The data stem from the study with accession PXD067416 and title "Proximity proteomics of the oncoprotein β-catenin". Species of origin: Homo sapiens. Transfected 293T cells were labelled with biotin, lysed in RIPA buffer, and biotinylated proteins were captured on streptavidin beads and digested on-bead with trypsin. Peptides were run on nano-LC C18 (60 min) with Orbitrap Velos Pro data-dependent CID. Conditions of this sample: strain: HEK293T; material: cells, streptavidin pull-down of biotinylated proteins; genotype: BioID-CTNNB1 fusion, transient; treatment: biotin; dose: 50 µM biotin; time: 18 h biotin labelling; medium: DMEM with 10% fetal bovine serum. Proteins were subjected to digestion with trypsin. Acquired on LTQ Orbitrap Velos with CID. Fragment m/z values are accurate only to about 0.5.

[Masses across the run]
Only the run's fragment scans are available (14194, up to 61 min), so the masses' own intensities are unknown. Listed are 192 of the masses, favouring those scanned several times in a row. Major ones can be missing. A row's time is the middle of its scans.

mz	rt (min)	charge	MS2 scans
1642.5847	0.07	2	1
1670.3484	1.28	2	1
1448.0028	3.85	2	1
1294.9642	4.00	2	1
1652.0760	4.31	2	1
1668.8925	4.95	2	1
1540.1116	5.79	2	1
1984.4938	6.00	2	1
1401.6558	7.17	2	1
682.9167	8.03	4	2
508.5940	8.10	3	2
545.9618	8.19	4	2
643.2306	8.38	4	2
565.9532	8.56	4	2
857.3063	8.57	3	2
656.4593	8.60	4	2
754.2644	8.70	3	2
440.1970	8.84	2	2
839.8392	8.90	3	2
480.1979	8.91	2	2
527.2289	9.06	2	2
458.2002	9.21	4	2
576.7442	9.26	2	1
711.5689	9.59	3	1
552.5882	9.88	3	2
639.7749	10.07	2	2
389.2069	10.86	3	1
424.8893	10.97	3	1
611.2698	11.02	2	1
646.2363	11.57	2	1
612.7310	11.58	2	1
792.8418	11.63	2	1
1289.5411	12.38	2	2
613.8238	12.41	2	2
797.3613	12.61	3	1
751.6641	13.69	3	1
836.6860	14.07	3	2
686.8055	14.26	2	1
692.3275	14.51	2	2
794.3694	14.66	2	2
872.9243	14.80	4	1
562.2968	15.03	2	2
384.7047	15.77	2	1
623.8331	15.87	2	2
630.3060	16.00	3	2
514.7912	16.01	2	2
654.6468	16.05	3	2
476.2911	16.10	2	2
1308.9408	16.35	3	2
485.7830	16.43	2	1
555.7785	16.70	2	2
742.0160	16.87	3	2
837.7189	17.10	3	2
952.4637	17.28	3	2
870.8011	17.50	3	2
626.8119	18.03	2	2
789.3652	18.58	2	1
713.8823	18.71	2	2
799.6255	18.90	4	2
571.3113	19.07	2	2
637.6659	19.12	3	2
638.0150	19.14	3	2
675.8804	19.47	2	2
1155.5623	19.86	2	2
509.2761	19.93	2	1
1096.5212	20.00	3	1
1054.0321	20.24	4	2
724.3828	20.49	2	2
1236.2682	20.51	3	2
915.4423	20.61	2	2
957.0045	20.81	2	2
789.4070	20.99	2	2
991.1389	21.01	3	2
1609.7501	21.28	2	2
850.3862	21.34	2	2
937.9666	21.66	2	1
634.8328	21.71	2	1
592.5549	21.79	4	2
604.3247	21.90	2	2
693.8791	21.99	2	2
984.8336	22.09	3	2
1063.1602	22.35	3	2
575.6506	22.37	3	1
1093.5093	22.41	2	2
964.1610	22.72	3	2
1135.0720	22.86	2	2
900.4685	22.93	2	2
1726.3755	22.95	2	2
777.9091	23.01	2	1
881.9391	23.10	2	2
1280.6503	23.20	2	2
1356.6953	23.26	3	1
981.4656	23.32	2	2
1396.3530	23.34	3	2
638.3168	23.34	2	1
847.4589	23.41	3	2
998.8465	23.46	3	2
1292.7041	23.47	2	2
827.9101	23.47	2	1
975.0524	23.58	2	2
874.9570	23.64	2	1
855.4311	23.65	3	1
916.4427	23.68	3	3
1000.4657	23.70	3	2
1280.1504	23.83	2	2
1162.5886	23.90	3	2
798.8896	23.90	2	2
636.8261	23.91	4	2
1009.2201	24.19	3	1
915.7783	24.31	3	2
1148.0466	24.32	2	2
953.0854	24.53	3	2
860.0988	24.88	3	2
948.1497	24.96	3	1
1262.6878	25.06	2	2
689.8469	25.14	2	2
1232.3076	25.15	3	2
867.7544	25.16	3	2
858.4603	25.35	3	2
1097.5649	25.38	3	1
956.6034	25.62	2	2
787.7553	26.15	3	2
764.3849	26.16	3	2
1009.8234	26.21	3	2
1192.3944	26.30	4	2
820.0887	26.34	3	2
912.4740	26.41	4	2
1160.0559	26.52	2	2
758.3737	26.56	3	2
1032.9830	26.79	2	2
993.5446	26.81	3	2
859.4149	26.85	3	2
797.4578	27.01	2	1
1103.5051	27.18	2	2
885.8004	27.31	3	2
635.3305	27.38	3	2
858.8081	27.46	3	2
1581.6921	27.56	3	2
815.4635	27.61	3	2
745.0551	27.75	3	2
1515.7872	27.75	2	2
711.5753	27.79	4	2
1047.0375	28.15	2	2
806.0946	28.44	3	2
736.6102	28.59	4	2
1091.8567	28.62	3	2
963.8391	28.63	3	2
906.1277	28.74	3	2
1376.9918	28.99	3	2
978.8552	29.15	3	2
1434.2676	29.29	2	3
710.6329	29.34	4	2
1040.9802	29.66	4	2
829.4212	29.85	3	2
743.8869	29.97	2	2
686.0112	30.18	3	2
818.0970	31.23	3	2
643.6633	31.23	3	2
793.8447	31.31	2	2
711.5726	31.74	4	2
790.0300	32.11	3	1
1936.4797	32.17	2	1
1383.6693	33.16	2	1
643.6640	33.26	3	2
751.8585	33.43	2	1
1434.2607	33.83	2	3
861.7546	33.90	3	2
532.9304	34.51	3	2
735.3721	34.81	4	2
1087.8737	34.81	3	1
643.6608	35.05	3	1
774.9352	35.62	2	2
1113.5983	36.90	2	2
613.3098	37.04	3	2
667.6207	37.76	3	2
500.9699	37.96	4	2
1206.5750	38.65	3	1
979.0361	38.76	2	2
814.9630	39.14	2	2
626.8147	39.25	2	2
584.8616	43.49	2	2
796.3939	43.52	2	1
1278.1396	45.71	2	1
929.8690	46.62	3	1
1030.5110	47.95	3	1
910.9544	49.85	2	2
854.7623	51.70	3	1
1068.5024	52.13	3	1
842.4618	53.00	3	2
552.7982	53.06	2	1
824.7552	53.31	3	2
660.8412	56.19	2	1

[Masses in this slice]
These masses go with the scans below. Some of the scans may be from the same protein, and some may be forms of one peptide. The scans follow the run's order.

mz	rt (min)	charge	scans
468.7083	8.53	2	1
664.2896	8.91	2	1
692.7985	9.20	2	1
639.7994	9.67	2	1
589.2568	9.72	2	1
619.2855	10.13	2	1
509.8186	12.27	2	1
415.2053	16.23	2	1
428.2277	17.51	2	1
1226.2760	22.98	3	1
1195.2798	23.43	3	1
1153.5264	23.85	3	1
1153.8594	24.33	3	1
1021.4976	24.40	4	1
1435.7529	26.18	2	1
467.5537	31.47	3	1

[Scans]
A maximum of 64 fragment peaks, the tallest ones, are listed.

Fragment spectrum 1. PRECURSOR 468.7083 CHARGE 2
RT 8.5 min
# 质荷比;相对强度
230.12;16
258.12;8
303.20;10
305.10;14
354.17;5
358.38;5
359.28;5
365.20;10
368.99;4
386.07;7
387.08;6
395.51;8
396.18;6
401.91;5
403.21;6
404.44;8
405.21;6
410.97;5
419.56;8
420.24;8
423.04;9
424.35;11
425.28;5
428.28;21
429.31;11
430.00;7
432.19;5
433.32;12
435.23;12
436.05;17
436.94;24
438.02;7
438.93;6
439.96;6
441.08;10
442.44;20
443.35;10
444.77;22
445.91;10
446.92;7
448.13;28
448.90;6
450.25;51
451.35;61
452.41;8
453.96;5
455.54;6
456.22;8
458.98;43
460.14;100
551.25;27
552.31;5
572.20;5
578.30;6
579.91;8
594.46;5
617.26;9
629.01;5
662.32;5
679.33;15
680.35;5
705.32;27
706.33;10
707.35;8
Explained peaks: 365.20 = y3 +AM(+15.99)K | 551.25 = y5 +GE | 679.33 = y6 +Q | 433.32 = y8 2+ +GE | 258.12 = b3 +AGE | 386.07 = b4 +Q | 572.20 = b6 +GE | 662.32 = y6-NH3 | 230.12 = a3 | 460.14 = prec-H2O 2+ | 552.31 = y5 M+1 | 680.35 = y6 M+1
Matches:
1. AGEQGEAM(+15.99)K | very high, 99%

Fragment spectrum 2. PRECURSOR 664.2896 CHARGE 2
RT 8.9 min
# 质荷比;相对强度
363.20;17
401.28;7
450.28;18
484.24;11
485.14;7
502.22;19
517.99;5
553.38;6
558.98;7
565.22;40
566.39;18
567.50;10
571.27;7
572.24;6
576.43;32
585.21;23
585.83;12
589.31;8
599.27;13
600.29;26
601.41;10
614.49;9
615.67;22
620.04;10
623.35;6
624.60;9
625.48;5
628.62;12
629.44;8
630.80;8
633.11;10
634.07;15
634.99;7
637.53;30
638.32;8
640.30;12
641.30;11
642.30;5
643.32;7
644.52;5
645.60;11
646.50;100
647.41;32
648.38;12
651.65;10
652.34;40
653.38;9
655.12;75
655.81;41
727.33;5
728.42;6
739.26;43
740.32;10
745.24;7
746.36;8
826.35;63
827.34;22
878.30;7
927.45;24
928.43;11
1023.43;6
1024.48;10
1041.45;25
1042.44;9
Explained peaks: 363.20 = y3 +STR | 450.28 = y4 +S | 565.22 = y5 +N(+0.98) | 652.34 = y6 +S | 739.26 = y7 +S | 826.35 = y8 +S | 927.45 = y9 +T | 1041.45 = y10 +N | 401.28 = b4 | 502.22 = b5 +T | 589.31 = b6 +S | 878.30 = b9 +SSN(+0.98) | 1023.43 = y10-H2O | 576.43 = y11-H2O 2+ | 484.24 = b5-H2O | 571.27 = b6-H2O | 745.24 = b8-H2O | 746.36 = b8-NH3 | 655.12 = prec-H2O 2+ | 566.39 = y5 M+1 | 653.38 = y6 M+1 | 740.32 = y7 M+1 | 827.34 = y8 M+1 | 928.43 = y9 M+1 | 1042.44 = y10 M+1
Matches:
1. ASQNTSSSN(+0.98)SSTR | very high, 99%

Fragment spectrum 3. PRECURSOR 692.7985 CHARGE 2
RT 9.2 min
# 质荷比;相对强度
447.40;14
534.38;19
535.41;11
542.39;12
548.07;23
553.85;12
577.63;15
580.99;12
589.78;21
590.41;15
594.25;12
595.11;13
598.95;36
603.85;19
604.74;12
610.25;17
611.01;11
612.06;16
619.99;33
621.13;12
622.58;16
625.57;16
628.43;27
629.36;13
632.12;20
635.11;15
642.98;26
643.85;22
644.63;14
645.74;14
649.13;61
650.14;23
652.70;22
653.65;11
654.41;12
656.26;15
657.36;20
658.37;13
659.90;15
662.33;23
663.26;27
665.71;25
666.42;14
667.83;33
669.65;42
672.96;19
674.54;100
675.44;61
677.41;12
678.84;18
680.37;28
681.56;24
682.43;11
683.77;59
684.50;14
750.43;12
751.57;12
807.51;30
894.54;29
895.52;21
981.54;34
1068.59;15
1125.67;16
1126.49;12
Explained peaks: 447.40 = y4 | 534.38 = y5 +S | 649.13 = y6 +N(+0.98) | 750.43 = y7 +T | 807.51 = y8 +G | 894.54 = y9 +S | 981.54 = y10 +S | 1068.59 = y11 +S | 1125.67 = y12 +G | 598.95 = y13 2+ +A | 683.77 = prec-H2O 2+ | 650.14 = y6 M+1 | 895.52 = y9 M+1 | 1126.49 = y12 M+1
Matches:
1. TSAGSSSGTN(+0.98)SSGQR | moderate, 80%
2. TSAGSSSGTNSSGQ(+0.98)R | very low, 15%

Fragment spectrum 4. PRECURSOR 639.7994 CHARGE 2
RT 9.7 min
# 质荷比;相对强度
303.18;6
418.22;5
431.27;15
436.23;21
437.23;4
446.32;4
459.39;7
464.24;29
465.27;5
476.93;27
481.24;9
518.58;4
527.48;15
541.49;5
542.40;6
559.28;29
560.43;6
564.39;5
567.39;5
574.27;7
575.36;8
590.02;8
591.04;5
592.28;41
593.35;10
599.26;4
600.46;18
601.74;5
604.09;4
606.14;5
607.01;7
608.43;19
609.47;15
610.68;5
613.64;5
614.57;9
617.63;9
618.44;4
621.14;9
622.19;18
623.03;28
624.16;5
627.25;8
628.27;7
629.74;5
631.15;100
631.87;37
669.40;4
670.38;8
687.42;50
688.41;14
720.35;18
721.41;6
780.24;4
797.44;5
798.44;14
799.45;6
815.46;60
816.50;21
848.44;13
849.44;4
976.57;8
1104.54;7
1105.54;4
Explained peaks: 303.18 = y2 +QR | 431.27 = y3 +Q | 559.28 = y4 +Q | 687.42 = y5 +Q | 815.46 = y6 +Q | 476.93 = y7 2+ +H | 527.48 = y8 2+ +T | 464.24 = b4 | 592.28 = b5 +Q | 720.35 = b6 +Q | 848.44 = b7 +Q | 976.57 = b8 +Q | 1104.54 = b9 +Q | 542.40 = y4-NH3 | 669.40 = y5-H2O | 670.38 = y5-NH3 | 797.44 = y6-H2O | 798.44 = y6-NH3 | 446.32 = b4-H2O | 574.27 = b5-H2O | 436.23 = a4 | 575.36 = b5-NH3 or y9-H2O 2+ | 631.15 = prec-H2O 2+ | 465.27 = b4 M+1 | 560.43 = y4 M+1 | 593.35 = b5 M+1 | 688.41 = y5 M+1 | 721.41 = b6 M+1 | 799.45 = y6-NH3 M+1 | 816.50 = y6 M+1 | 849.44 = b7 M+1 | 1105.54 = b9 M+1
Matches:
1. (-17.03)-QNTHQQQQQR | very high, 99%

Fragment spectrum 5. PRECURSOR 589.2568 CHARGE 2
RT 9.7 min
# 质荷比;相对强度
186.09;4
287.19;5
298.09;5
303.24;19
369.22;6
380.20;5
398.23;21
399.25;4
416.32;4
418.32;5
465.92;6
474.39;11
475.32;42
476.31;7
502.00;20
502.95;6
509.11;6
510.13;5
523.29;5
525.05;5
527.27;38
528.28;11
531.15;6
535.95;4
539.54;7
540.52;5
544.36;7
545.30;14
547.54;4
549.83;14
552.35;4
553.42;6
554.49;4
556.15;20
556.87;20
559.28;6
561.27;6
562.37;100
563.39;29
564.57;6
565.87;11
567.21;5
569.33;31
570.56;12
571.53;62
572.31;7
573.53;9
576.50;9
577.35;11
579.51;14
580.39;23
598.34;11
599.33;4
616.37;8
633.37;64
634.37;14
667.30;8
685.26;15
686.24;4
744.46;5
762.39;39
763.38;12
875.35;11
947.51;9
Explained peaks: 303.24 = y2 +QR | 418.32 = y3 +D | 475.32 = y4 +G | 562.37 = y5 +S | 633.37 = y6 +A | 762.39 = y7 +E | 947.51 = y9 +GQ | 474.39 = y9 2+ | 416.32 = b4 | 545.30 = b5 +E | 875.35 = b9 | 544.36 = y5-H2O | 744.46 = y7-H2O | 398.23 = b4-H2O | 527.27 = b5-H2O | 598.34 = b6-H2O | 685.26 = b7-H2O | 580.39 = prec-H2O 2+ | 476.31 = y4 M+1 | 563.39 = y5 M+1 | 634.37 = y6 M+1 | 763.38 = y7 M+1
Matches:
1. ETGQEASGDQR | very high, 99%

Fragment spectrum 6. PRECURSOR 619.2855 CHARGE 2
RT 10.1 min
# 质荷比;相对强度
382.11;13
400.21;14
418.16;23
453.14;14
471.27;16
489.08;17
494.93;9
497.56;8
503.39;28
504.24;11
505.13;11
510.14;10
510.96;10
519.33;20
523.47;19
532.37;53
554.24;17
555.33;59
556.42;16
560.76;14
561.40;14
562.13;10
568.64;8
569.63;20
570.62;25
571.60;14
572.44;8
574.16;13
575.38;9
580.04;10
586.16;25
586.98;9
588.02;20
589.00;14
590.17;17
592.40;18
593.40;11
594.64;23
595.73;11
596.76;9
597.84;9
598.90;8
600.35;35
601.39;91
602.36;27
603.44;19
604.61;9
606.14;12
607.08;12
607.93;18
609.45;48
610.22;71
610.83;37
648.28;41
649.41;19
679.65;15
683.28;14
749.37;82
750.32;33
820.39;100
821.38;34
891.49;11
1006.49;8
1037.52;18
Explained peaks: 561.40 = y6 | 648.28 = y7 +S | 749.37 = y8 +T | 820.39 = y9 +A | 891.49 = y10 +A | 1006.49 = y11 +N(+0.98) | 532.37 = y12 2+ +G | 418.16 = b5 | 489.08 = b6 +A | 590.17 = b7 +T | 400.21 = b5-H2O | 471.27 = b6-H2O | 610.22 = prec-H2O 2+ | 649.41 = y7 M+1 | 750.32 = y8 M+1 | 821.38 = y9 M+1
Matches:
1. SSGN(+0.98)AATSGNAATK | very high, 98%

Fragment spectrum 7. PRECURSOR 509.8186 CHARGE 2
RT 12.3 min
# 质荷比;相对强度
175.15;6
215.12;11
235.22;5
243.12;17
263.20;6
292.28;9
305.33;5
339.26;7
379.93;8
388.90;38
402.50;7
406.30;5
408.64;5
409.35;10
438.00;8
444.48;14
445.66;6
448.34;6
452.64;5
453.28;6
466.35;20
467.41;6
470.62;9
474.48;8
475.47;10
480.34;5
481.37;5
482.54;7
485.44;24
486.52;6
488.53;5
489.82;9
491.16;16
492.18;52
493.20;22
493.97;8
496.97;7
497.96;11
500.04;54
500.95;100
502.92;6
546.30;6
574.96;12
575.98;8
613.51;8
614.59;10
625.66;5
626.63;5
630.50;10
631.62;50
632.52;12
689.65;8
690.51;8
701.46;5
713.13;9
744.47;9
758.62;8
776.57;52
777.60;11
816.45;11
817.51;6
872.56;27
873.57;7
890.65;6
Explained peaks: 485.44 = y4 | 613.51 = y5 +K | 776.57 = y6 +Y | 388.90 = y6 2+ | 453.28 = y7 2+ +E | 243.12 = b2 +LE | 406.30 = b3 +Y | 744.47 = b6 +KPI | 872.56 = b7 +K | 444.48 = y7-H2O 2+ | 215.12 = a2 | 500.95 = prec-H2O 2+ | 486.52 = y4 M+1 | 777.60 = y6 M+1 | 873.57 = b7 M+1
Matches:
1. LEYKPIKK | high, 90%

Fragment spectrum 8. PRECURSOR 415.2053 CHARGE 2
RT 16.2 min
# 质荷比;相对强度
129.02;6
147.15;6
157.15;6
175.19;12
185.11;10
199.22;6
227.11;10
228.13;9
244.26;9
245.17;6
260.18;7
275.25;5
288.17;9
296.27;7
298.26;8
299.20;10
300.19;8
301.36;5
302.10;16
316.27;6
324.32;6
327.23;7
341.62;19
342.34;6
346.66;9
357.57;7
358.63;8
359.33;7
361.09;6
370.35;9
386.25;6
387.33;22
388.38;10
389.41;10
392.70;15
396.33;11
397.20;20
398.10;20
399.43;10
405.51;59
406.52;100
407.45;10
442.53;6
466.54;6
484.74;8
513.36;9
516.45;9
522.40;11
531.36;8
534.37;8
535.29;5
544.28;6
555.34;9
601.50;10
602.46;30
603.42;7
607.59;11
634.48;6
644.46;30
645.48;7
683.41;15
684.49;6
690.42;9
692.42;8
Explained peaks: 147.15 = y1 +Q | 275.25 = y2 +Q | 244.26 = b3 +AGD | 555.34 = b6 +PTI | 683.41 = b7 +Q | 370.35 = y3-H2O | 406.52 = prec-H2O 2+
Matches:
1. AGDPTIQQ | low, 55%
2. PESQSPGK | very low, 10%

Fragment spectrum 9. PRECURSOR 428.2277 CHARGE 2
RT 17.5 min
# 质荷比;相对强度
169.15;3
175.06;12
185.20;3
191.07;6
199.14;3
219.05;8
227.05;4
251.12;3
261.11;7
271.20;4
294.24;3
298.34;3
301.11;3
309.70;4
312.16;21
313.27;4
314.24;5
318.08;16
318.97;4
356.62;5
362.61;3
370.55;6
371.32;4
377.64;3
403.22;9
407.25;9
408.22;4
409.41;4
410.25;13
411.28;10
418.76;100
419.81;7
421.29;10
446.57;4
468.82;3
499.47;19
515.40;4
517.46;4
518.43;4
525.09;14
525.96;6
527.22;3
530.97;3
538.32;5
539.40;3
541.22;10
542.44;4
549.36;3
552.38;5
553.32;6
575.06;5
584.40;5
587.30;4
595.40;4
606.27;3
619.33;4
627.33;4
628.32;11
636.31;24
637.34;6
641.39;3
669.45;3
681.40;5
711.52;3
Explained peaks: 294.24 = y2 +FK | 407.25 = y3 +I | 538.32 = y4 +M | 219.05 = b2 +M(+15.99)A | 318.08 = b3 +V | 191.07 = a2 | 418.76 = prec-H2O 2+
Matches:
1. M(+15.99)AVMIFK | high, 95%

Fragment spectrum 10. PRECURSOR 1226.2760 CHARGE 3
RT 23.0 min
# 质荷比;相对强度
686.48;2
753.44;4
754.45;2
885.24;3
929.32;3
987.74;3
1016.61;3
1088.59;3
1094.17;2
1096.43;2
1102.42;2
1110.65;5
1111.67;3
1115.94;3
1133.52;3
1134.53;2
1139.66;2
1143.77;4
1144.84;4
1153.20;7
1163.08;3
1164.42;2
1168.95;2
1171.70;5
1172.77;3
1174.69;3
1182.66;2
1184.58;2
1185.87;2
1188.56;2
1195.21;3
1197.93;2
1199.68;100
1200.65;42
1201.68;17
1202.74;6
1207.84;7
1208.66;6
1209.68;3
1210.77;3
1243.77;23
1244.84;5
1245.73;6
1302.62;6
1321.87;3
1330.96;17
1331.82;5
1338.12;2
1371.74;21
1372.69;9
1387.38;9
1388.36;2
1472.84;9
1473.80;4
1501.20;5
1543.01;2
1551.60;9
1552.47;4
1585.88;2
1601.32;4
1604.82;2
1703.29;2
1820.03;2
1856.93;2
Explained peaks: 753.44 = y7 | 1088.59 = y10 +YGD | 1371.74 = y13 +PGE | 686.48 = y13 2+ | 1585.88 = y15 +LT | 1856.93 = y18 +SPS | 1302.62 = y25 2+ | 1330.96 = y26 2+ +G | 1387.38 = y27 2+ +L | 1551.60 = y31 2+ | 1601.32 = y32 2+ +V | 1016.61 = b10 | 1199.68 = y11-H2O or a13 | 1472.84 = y14 or y29 2+ | 754.45 = y7 M+1 | 1372.69 = y13 M+1
Matches:
1. SQEMVTGGILGPGN(+0.98)HLLDSPSLTPGEYGDSPVPTPR | very low, 35%
2. SQEMVTGGILGPGNHLLDSPSLTPGEYGDSPVPTPR as its M+1 isotope | very low, 20%

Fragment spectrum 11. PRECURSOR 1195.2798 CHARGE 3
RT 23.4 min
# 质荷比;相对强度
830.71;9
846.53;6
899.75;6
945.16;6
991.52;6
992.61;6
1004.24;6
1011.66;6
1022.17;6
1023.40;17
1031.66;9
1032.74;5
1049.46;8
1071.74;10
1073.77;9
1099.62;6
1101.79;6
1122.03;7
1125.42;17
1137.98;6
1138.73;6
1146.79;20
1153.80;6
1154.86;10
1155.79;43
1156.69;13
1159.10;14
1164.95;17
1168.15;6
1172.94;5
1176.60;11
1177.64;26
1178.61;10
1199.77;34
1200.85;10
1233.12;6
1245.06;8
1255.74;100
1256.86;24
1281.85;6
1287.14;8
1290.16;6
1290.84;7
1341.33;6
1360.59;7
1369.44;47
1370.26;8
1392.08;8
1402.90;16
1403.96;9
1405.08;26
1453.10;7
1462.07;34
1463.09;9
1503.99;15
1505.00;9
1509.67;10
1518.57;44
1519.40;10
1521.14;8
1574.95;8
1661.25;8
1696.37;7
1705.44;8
Explained peaks: 899.75 = y7 | 1071.74 = y9 +GD | 1255.74 = y11 +PS | 1402.90 = y12 +F | 1503.99 = y13 +T | 830.71 = y15 2+ +GV | 1023.40 = y18 2+ +KEQ | 1125.42 = y20 2+ +GF | 1290.84 = y23 2+ +N(+0.98)TD | 1341.33 = y24 2+ +T | 1369.44 = y25 2+ +G | 1462.07 = y27 2+ +NA | 1518.57 = y28 2+ +L | 846.53 = b8 | 991.52 = b19 2+ | 1705.44 = b32 2+ | 1281.85 = y23-H2O 2+ | 1101.79 = b11-H2O | 1256.86 = y11 M+1 | 1403.96 = y12 M+1 | 1505.00 = y13 M+1
Matches:
1. VYATILNAGTN(+0.98)TDGFKEQGVTFPSGDIQEQLIR | low, 45%
2. VYATILNAGTNTDGFKEQ(+0.98)GVTFPSGDIQEQLIR | very low, 25%
3. VYATILNAGTNTDGFKEQGVTFPSGDIQEQLIR as its M+1 isotope | very low, 20%

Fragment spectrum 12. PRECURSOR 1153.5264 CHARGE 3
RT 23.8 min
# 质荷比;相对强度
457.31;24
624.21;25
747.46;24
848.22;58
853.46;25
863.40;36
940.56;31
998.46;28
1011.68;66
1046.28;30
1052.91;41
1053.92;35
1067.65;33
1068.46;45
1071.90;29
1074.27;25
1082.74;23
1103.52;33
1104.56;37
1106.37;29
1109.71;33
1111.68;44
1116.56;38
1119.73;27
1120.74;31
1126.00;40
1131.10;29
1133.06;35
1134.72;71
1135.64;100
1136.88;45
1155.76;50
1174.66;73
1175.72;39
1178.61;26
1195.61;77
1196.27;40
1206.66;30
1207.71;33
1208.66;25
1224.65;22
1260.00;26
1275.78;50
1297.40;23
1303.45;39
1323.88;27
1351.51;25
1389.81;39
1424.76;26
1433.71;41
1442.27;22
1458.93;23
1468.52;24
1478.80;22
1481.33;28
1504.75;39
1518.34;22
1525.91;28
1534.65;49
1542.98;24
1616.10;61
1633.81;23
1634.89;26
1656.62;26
Explained peaks: 747.46 = y6 | 1011.68 = y8 +YT | 1174.66 = y9 +Y | 1275.78 = y10 +T | 1389.81 = y11 +N | 1504.75 = y12 +D | 1633.81 = y13 +E | 1103.52 = y19 2+ | 1195.61 = y21 2+ +PS | 1260.00 = y22 2+ +K | 1303.45 = y23 2+ +S | 1534.65 = y27 2+ | 1616.10 = y28 2+ +Y | 853.46 = b7 | 940.56 = b8 +S | 1068.46 = b9 +K | 1351.51 = b12 +PSV | 1656.62 = b29 2+ | 1175.72 = y9 M+1 | 1634.89 = y13 M+1
Matches:
1. NLYDSMESKPSVDSGTLEDNTYYTDLLQMK as its M+1 isotope | low, 45%
2. NLYDSMESKPSVDSGTLEDN(+0.98)TYYTDLLQMK | low, 45%
3. N(+0.98)LYDSMESKPSVDSGTLEDNTYYTDLLQMK | very low, 5%

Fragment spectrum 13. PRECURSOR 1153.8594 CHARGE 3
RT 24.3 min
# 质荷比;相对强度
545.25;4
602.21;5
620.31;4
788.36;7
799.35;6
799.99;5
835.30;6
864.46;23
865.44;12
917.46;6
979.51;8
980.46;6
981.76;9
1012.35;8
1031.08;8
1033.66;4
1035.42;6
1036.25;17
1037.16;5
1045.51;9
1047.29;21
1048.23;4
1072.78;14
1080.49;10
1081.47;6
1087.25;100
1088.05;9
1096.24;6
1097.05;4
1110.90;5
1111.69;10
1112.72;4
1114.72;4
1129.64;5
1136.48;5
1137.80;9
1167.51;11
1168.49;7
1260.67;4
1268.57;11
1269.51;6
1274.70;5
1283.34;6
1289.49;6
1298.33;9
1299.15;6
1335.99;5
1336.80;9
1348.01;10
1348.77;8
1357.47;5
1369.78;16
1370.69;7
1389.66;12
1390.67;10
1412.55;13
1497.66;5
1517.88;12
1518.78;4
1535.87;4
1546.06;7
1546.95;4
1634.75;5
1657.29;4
Explained peaks: 620.31 = y6 | 864.46 = y8 +PF | 979.51 = y9 +D | 1080.49 = y10 +T | 1167.51 = y11 +S | 1268.57 = y12 +T | 1369.78 = y13 +T | 1497.66 = y14 +Q | 1035.42 = y19 2+ | 1072.78 = y29 3+ | 788.36 = b8 | 1274.70 = b12 | 1389.66 = b13 +D | 917.46 = b17 2+ | 981.76 = b18 2+ +Q | 1045.51 = b19 2+ +Q | 1096.24 = b20 2+ +T | 1298.33 = b24 2+ | 545.25 = y5-H2O | 1087.25 = b20-H2O 2+ | 1137.80 = b21-H2O 2+ | 865.44 = y8 M+1 | 980.46 = y9 M+1 | 1081.47 = y10 M+1 | 1168.49 = y11 M+1 | 1269.51 = y12 M+1 | 1370.69 = y13 M+1 | 1390.67 = b13 M+1
Matches:
1. GADPFKGDPFQNDPFAEQQTTSTDPFGGDPFK as its M+1 isotope | high, 90%

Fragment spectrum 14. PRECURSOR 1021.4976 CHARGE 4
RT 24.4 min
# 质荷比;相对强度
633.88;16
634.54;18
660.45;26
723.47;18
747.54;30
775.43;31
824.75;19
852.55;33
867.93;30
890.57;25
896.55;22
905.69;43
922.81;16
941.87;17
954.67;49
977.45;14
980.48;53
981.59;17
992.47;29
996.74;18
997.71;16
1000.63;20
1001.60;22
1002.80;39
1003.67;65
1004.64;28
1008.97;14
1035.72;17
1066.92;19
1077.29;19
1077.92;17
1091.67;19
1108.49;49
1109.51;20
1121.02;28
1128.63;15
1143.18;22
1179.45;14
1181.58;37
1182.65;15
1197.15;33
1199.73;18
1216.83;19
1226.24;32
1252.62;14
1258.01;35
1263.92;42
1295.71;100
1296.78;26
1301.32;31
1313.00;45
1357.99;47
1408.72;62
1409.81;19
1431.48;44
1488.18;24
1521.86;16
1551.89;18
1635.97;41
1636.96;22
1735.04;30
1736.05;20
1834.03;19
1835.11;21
Explained peaks: 723.47 = y6 | 852.55 = y7 +E | 1108.49 = y9 +QQ | 1001.60 = y25 3+ | 1179.45 = b22 2+ | 1357.99 = b25 2+ +EDI | 1431.48 = b26 2+ +F | 1488.18 = b27 2+ +I | 1226.24 = b33 3+ | 1313.00 = b35 3+ +IF | 980.48 = y8 or b10 | 1121.02 = y18 2+ or b30 3+ | 1109.51 = y9 M+1
Matches:
1. VDTGKEPPVGTTTSTQN(+0.98)KPMTWEDIFIQQENDSIFK | low, 45%
2. VDTGKEPPVGTTTSTQNKPMTWEDIFIQQENDSIFK as its M+1 isotope | very low, 25%
3. VDTGKEPPVGTTTSTQ(+0.98)NKPMTWEDIFIQQENDSIFK | very low, 20%

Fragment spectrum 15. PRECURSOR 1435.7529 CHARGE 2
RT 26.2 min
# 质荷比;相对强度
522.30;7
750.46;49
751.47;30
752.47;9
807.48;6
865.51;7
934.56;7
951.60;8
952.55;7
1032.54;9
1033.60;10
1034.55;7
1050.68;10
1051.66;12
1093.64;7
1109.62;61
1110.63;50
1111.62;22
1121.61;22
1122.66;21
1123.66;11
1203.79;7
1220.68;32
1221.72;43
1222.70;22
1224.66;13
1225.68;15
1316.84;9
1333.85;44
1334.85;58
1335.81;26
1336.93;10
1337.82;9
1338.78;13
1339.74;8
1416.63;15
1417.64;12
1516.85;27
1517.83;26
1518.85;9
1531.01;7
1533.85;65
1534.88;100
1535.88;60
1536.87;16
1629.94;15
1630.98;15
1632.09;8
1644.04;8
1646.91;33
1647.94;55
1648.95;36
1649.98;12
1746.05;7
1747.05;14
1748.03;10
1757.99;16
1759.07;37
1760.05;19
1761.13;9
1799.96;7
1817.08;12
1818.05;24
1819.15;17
Explained peaks: 1534.88 = y14 | 1647.94 = y15 +I | 1747.05 = y16 +V | 1818.05 = y17 +A | 1516.85 = y14-H2O | 1629.94 = y15-H2O | 1799.96 = y17-H2O | 1535.88 = y14 M+1 | 1630.98 = y15-H2O M+1 | 1648.95 = y15 M+1 | 1748.03 = y16 M+1 | 1819.15 = y17 M+1
Matches:
1. LSTGIALIGEPAVIFLDEPSTGMDPVAR as its M+1 isotope | very low, 20%
2. RVLEAARQANLTGHFLWVGSDSWGAK as its M+1 isotope | very low, 15%

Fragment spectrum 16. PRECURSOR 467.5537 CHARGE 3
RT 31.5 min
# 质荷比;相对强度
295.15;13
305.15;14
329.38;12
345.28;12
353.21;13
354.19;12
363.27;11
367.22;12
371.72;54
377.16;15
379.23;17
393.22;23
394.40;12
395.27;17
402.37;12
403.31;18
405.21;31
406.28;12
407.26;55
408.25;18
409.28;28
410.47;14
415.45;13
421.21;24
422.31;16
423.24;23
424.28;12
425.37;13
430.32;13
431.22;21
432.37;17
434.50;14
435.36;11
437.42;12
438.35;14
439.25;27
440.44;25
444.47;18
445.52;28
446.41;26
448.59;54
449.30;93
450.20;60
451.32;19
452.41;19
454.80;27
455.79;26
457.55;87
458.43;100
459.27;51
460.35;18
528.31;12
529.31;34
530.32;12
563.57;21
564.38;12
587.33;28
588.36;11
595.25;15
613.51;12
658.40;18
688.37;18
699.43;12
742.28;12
Explained peaks: 345.28 = y3 +AVR | 587.33 = y5 +QN | 658.40 = y6 +A | 403.31 = y7 2+ +M(+15.99) | 395.27 = b3 +HQE | 595.25 = b5 +AE | 742.28 = b6 +M(+15.99) | 371.72 = b6 2+ | 407.26 = b7 2+ +A | 528.31 = b9 2+ +QN | 613.51 = b11 2+ +AV | 367.22 = a3 | 588.36 = y5 M+1
Matches:
1. HQEAEM(+15.99)AQNAVR as its M+1 isotope | moderate, 80%

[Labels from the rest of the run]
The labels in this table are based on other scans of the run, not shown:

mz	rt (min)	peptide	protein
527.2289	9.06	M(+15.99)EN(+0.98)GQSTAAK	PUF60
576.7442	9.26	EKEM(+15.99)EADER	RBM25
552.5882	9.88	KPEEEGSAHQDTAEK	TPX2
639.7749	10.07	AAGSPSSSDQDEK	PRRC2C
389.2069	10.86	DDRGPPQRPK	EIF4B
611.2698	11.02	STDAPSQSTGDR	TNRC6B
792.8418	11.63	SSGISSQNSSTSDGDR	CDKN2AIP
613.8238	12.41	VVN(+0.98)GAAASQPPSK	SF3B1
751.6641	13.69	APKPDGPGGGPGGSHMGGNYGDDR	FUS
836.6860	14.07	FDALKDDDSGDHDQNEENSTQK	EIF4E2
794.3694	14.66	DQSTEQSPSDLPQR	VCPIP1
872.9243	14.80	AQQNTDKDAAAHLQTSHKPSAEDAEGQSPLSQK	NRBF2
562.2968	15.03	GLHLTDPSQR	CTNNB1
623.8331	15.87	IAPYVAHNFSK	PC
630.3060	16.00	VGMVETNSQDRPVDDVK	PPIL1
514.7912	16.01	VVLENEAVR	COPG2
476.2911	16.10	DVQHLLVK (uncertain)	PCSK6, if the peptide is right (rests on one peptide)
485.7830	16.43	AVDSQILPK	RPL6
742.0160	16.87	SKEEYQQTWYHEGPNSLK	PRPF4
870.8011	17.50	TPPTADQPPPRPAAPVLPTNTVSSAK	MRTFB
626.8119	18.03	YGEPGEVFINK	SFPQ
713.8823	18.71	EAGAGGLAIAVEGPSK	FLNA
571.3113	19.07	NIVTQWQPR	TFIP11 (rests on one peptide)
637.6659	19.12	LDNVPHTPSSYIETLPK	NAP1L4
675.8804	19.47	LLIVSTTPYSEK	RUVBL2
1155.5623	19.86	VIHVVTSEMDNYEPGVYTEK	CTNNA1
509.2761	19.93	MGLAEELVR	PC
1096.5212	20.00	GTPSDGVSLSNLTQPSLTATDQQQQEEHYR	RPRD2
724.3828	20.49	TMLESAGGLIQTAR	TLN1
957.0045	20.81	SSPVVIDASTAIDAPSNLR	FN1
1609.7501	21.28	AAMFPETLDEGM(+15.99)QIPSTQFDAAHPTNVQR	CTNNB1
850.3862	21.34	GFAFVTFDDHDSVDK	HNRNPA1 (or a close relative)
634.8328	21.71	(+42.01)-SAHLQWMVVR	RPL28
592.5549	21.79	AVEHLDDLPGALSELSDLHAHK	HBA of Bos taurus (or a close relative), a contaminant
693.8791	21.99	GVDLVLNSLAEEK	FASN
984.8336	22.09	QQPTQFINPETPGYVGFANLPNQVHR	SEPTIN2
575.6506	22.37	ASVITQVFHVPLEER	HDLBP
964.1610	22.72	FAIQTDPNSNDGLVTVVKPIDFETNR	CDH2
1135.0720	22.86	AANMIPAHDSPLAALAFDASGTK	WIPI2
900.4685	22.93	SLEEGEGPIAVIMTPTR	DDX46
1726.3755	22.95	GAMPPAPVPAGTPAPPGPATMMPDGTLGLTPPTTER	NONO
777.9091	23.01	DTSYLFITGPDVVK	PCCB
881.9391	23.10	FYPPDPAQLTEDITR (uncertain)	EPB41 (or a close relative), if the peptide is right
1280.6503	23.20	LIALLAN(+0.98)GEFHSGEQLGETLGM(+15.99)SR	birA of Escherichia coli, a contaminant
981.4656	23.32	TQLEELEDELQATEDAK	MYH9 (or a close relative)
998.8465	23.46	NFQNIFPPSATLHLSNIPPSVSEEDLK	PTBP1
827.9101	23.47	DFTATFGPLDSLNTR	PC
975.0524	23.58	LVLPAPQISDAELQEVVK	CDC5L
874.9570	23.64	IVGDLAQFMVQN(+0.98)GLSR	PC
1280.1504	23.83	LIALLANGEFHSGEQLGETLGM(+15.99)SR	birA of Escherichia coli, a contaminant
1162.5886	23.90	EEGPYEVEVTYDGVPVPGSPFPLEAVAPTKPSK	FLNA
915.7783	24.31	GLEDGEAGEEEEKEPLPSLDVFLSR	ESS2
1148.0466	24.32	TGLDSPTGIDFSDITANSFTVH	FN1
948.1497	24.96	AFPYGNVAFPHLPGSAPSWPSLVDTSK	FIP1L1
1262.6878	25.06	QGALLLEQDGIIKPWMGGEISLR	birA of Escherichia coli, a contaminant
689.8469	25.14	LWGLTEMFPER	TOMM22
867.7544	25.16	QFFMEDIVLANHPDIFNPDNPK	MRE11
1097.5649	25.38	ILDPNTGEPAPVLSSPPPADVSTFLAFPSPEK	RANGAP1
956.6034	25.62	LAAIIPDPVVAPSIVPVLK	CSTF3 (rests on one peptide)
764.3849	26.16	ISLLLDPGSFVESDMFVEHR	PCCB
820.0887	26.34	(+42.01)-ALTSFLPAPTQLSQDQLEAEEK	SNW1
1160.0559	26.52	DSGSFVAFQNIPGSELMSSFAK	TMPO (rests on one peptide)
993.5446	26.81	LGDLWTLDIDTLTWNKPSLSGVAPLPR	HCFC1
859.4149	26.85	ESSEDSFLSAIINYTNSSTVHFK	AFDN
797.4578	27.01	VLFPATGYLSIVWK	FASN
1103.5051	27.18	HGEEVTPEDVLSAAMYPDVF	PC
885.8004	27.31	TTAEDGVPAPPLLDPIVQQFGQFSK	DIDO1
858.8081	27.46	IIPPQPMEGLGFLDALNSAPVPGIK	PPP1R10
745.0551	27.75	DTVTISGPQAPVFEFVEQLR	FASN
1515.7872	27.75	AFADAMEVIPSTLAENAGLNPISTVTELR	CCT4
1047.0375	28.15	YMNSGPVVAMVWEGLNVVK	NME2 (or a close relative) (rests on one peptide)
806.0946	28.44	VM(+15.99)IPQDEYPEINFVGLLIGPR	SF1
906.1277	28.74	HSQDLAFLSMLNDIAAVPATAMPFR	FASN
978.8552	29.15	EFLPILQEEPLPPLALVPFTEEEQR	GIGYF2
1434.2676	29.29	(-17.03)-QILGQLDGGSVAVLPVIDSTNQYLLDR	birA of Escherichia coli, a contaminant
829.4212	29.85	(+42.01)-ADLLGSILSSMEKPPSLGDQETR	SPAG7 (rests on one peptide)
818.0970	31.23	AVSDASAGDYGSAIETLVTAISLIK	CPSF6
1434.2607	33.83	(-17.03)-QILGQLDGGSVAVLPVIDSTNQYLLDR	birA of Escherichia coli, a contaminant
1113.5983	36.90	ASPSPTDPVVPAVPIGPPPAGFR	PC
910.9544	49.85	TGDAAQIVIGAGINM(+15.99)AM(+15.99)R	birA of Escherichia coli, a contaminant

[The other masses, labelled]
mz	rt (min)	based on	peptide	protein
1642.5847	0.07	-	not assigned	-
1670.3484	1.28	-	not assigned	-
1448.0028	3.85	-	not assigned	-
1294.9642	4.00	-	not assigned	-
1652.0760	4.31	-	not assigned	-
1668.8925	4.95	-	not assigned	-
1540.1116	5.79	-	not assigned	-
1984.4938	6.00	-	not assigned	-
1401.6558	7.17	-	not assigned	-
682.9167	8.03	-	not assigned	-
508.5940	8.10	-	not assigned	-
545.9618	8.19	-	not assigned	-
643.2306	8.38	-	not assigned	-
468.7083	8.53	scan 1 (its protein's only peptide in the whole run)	AGEQGEAM(+15.99)K	PRRC2B (rests on one peptide)
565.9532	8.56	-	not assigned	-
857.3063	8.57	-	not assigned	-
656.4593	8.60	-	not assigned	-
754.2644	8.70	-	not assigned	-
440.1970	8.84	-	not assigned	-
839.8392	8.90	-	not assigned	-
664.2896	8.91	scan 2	ASQNTSSSN(+0.98)SSTR	ZFR
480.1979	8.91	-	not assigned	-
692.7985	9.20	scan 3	TSAGSSSGTN(+0.98)SSGQR (site uncertain)	AFF4
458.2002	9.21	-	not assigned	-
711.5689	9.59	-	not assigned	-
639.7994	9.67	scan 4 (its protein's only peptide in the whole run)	(-17.03)-QNTHQQQQQR	JMJD1C (rests on one peptide)
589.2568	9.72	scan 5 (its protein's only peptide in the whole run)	ETGQEASGDQR	CCNT2 (rests on one peptide)
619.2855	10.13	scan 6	SSGN(+0.98)AATSGNAATK	PAPOLA
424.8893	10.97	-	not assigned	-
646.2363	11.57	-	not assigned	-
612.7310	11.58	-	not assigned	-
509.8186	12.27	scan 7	LEYKPIKK	-
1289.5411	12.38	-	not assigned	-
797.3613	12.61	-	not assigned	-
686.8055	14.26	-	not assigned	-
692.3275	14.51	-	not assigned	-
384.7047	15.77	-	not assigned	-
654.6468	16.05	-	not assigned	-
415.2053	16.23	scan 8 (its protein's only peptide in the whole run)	AGDPTIQQ (uncertain)	CHD5, if the peptide is right (rests on one peptide)
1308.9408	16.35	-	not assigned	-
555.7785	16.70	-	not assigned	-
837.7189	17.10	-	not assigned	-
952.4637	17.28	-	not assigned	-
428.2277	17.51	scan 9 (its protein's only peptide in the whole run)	M(+15.99)AVMIFK	CFAP54 (rests on one peptide)
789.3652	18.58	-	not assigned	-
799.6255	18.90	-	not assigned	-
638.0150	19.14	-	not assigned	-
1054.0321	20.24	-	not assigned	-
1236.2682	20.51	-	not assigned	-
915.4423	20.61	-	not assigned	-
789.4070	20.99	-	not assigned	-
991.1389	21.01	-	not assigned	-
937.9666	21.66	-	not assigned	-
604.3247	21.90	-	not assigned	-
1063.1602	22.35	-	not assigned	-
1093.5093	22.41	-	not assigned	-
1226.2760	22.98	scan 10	SQEMVTGGILGPGN(+0.98)HLLDSPSLTPGEYGDSPVPTPR (only a guess)	CHD8, if the peptide is right
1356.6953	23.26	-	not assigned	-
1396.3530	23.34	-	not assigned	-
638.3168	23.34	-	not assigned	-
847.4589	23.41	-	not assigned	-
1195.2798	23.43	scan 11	VYATILNAGTN(+0.98)TDGFKEQGVTFPSGDIQEQLIR (modification uncertain)	FASN
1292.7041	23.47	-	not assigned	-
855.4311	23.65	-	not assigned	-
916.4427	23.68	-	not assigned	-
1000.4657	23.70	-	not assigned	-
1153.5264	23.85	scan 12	NLYDSMESKPSVDSGTLEDNTYYTDLLQMK as its M+1 isotope (uncertain)	SPDL1
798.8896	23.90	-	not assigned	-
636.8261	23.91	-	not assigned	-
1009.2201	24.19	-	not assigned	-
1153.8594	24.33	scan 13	GADPFKGDPFQNDPFAEQQTTSTDPFGGDPFK as its M+1 isotope	EPS15L1
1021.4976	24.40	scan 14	VDTGKEPPVGTTTSTQN(+0.98)KPMTWEDIFIQQENDSIFK (modification uncertain)	ZBTB33
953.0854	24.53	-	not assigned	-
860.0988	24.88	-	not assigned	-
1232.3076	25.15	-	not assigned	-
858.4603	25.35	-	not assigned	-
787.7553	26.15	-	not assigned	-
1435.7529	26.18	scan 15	LSTGIALIGEPAVIFLDEPSTGMDPVAR as its M+1 isotope (only a guess)	ABCA3, if the peptide is right
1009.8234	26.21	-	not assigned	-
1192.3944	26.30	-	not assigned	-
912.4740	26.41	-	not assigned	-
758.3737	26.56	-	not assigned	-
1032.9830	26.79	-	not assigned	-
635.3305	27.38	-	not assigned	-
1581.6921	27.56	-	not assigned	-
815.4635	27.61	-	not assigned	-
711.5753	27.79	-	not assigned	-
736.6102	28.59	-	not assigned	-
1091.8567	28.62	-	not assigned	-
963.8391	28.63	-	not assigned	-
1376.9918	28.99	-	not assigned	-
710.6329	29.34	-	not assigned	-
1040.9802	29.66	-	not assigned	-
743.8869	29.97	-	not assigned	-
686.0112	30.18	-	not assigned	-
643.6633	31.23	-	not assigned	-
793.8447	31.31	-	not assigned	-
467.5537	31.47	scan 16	HQEAEM(+15.99)AQNAVR as its M+1 isotope (uncertain)	CTNNB1, if the peptide is right
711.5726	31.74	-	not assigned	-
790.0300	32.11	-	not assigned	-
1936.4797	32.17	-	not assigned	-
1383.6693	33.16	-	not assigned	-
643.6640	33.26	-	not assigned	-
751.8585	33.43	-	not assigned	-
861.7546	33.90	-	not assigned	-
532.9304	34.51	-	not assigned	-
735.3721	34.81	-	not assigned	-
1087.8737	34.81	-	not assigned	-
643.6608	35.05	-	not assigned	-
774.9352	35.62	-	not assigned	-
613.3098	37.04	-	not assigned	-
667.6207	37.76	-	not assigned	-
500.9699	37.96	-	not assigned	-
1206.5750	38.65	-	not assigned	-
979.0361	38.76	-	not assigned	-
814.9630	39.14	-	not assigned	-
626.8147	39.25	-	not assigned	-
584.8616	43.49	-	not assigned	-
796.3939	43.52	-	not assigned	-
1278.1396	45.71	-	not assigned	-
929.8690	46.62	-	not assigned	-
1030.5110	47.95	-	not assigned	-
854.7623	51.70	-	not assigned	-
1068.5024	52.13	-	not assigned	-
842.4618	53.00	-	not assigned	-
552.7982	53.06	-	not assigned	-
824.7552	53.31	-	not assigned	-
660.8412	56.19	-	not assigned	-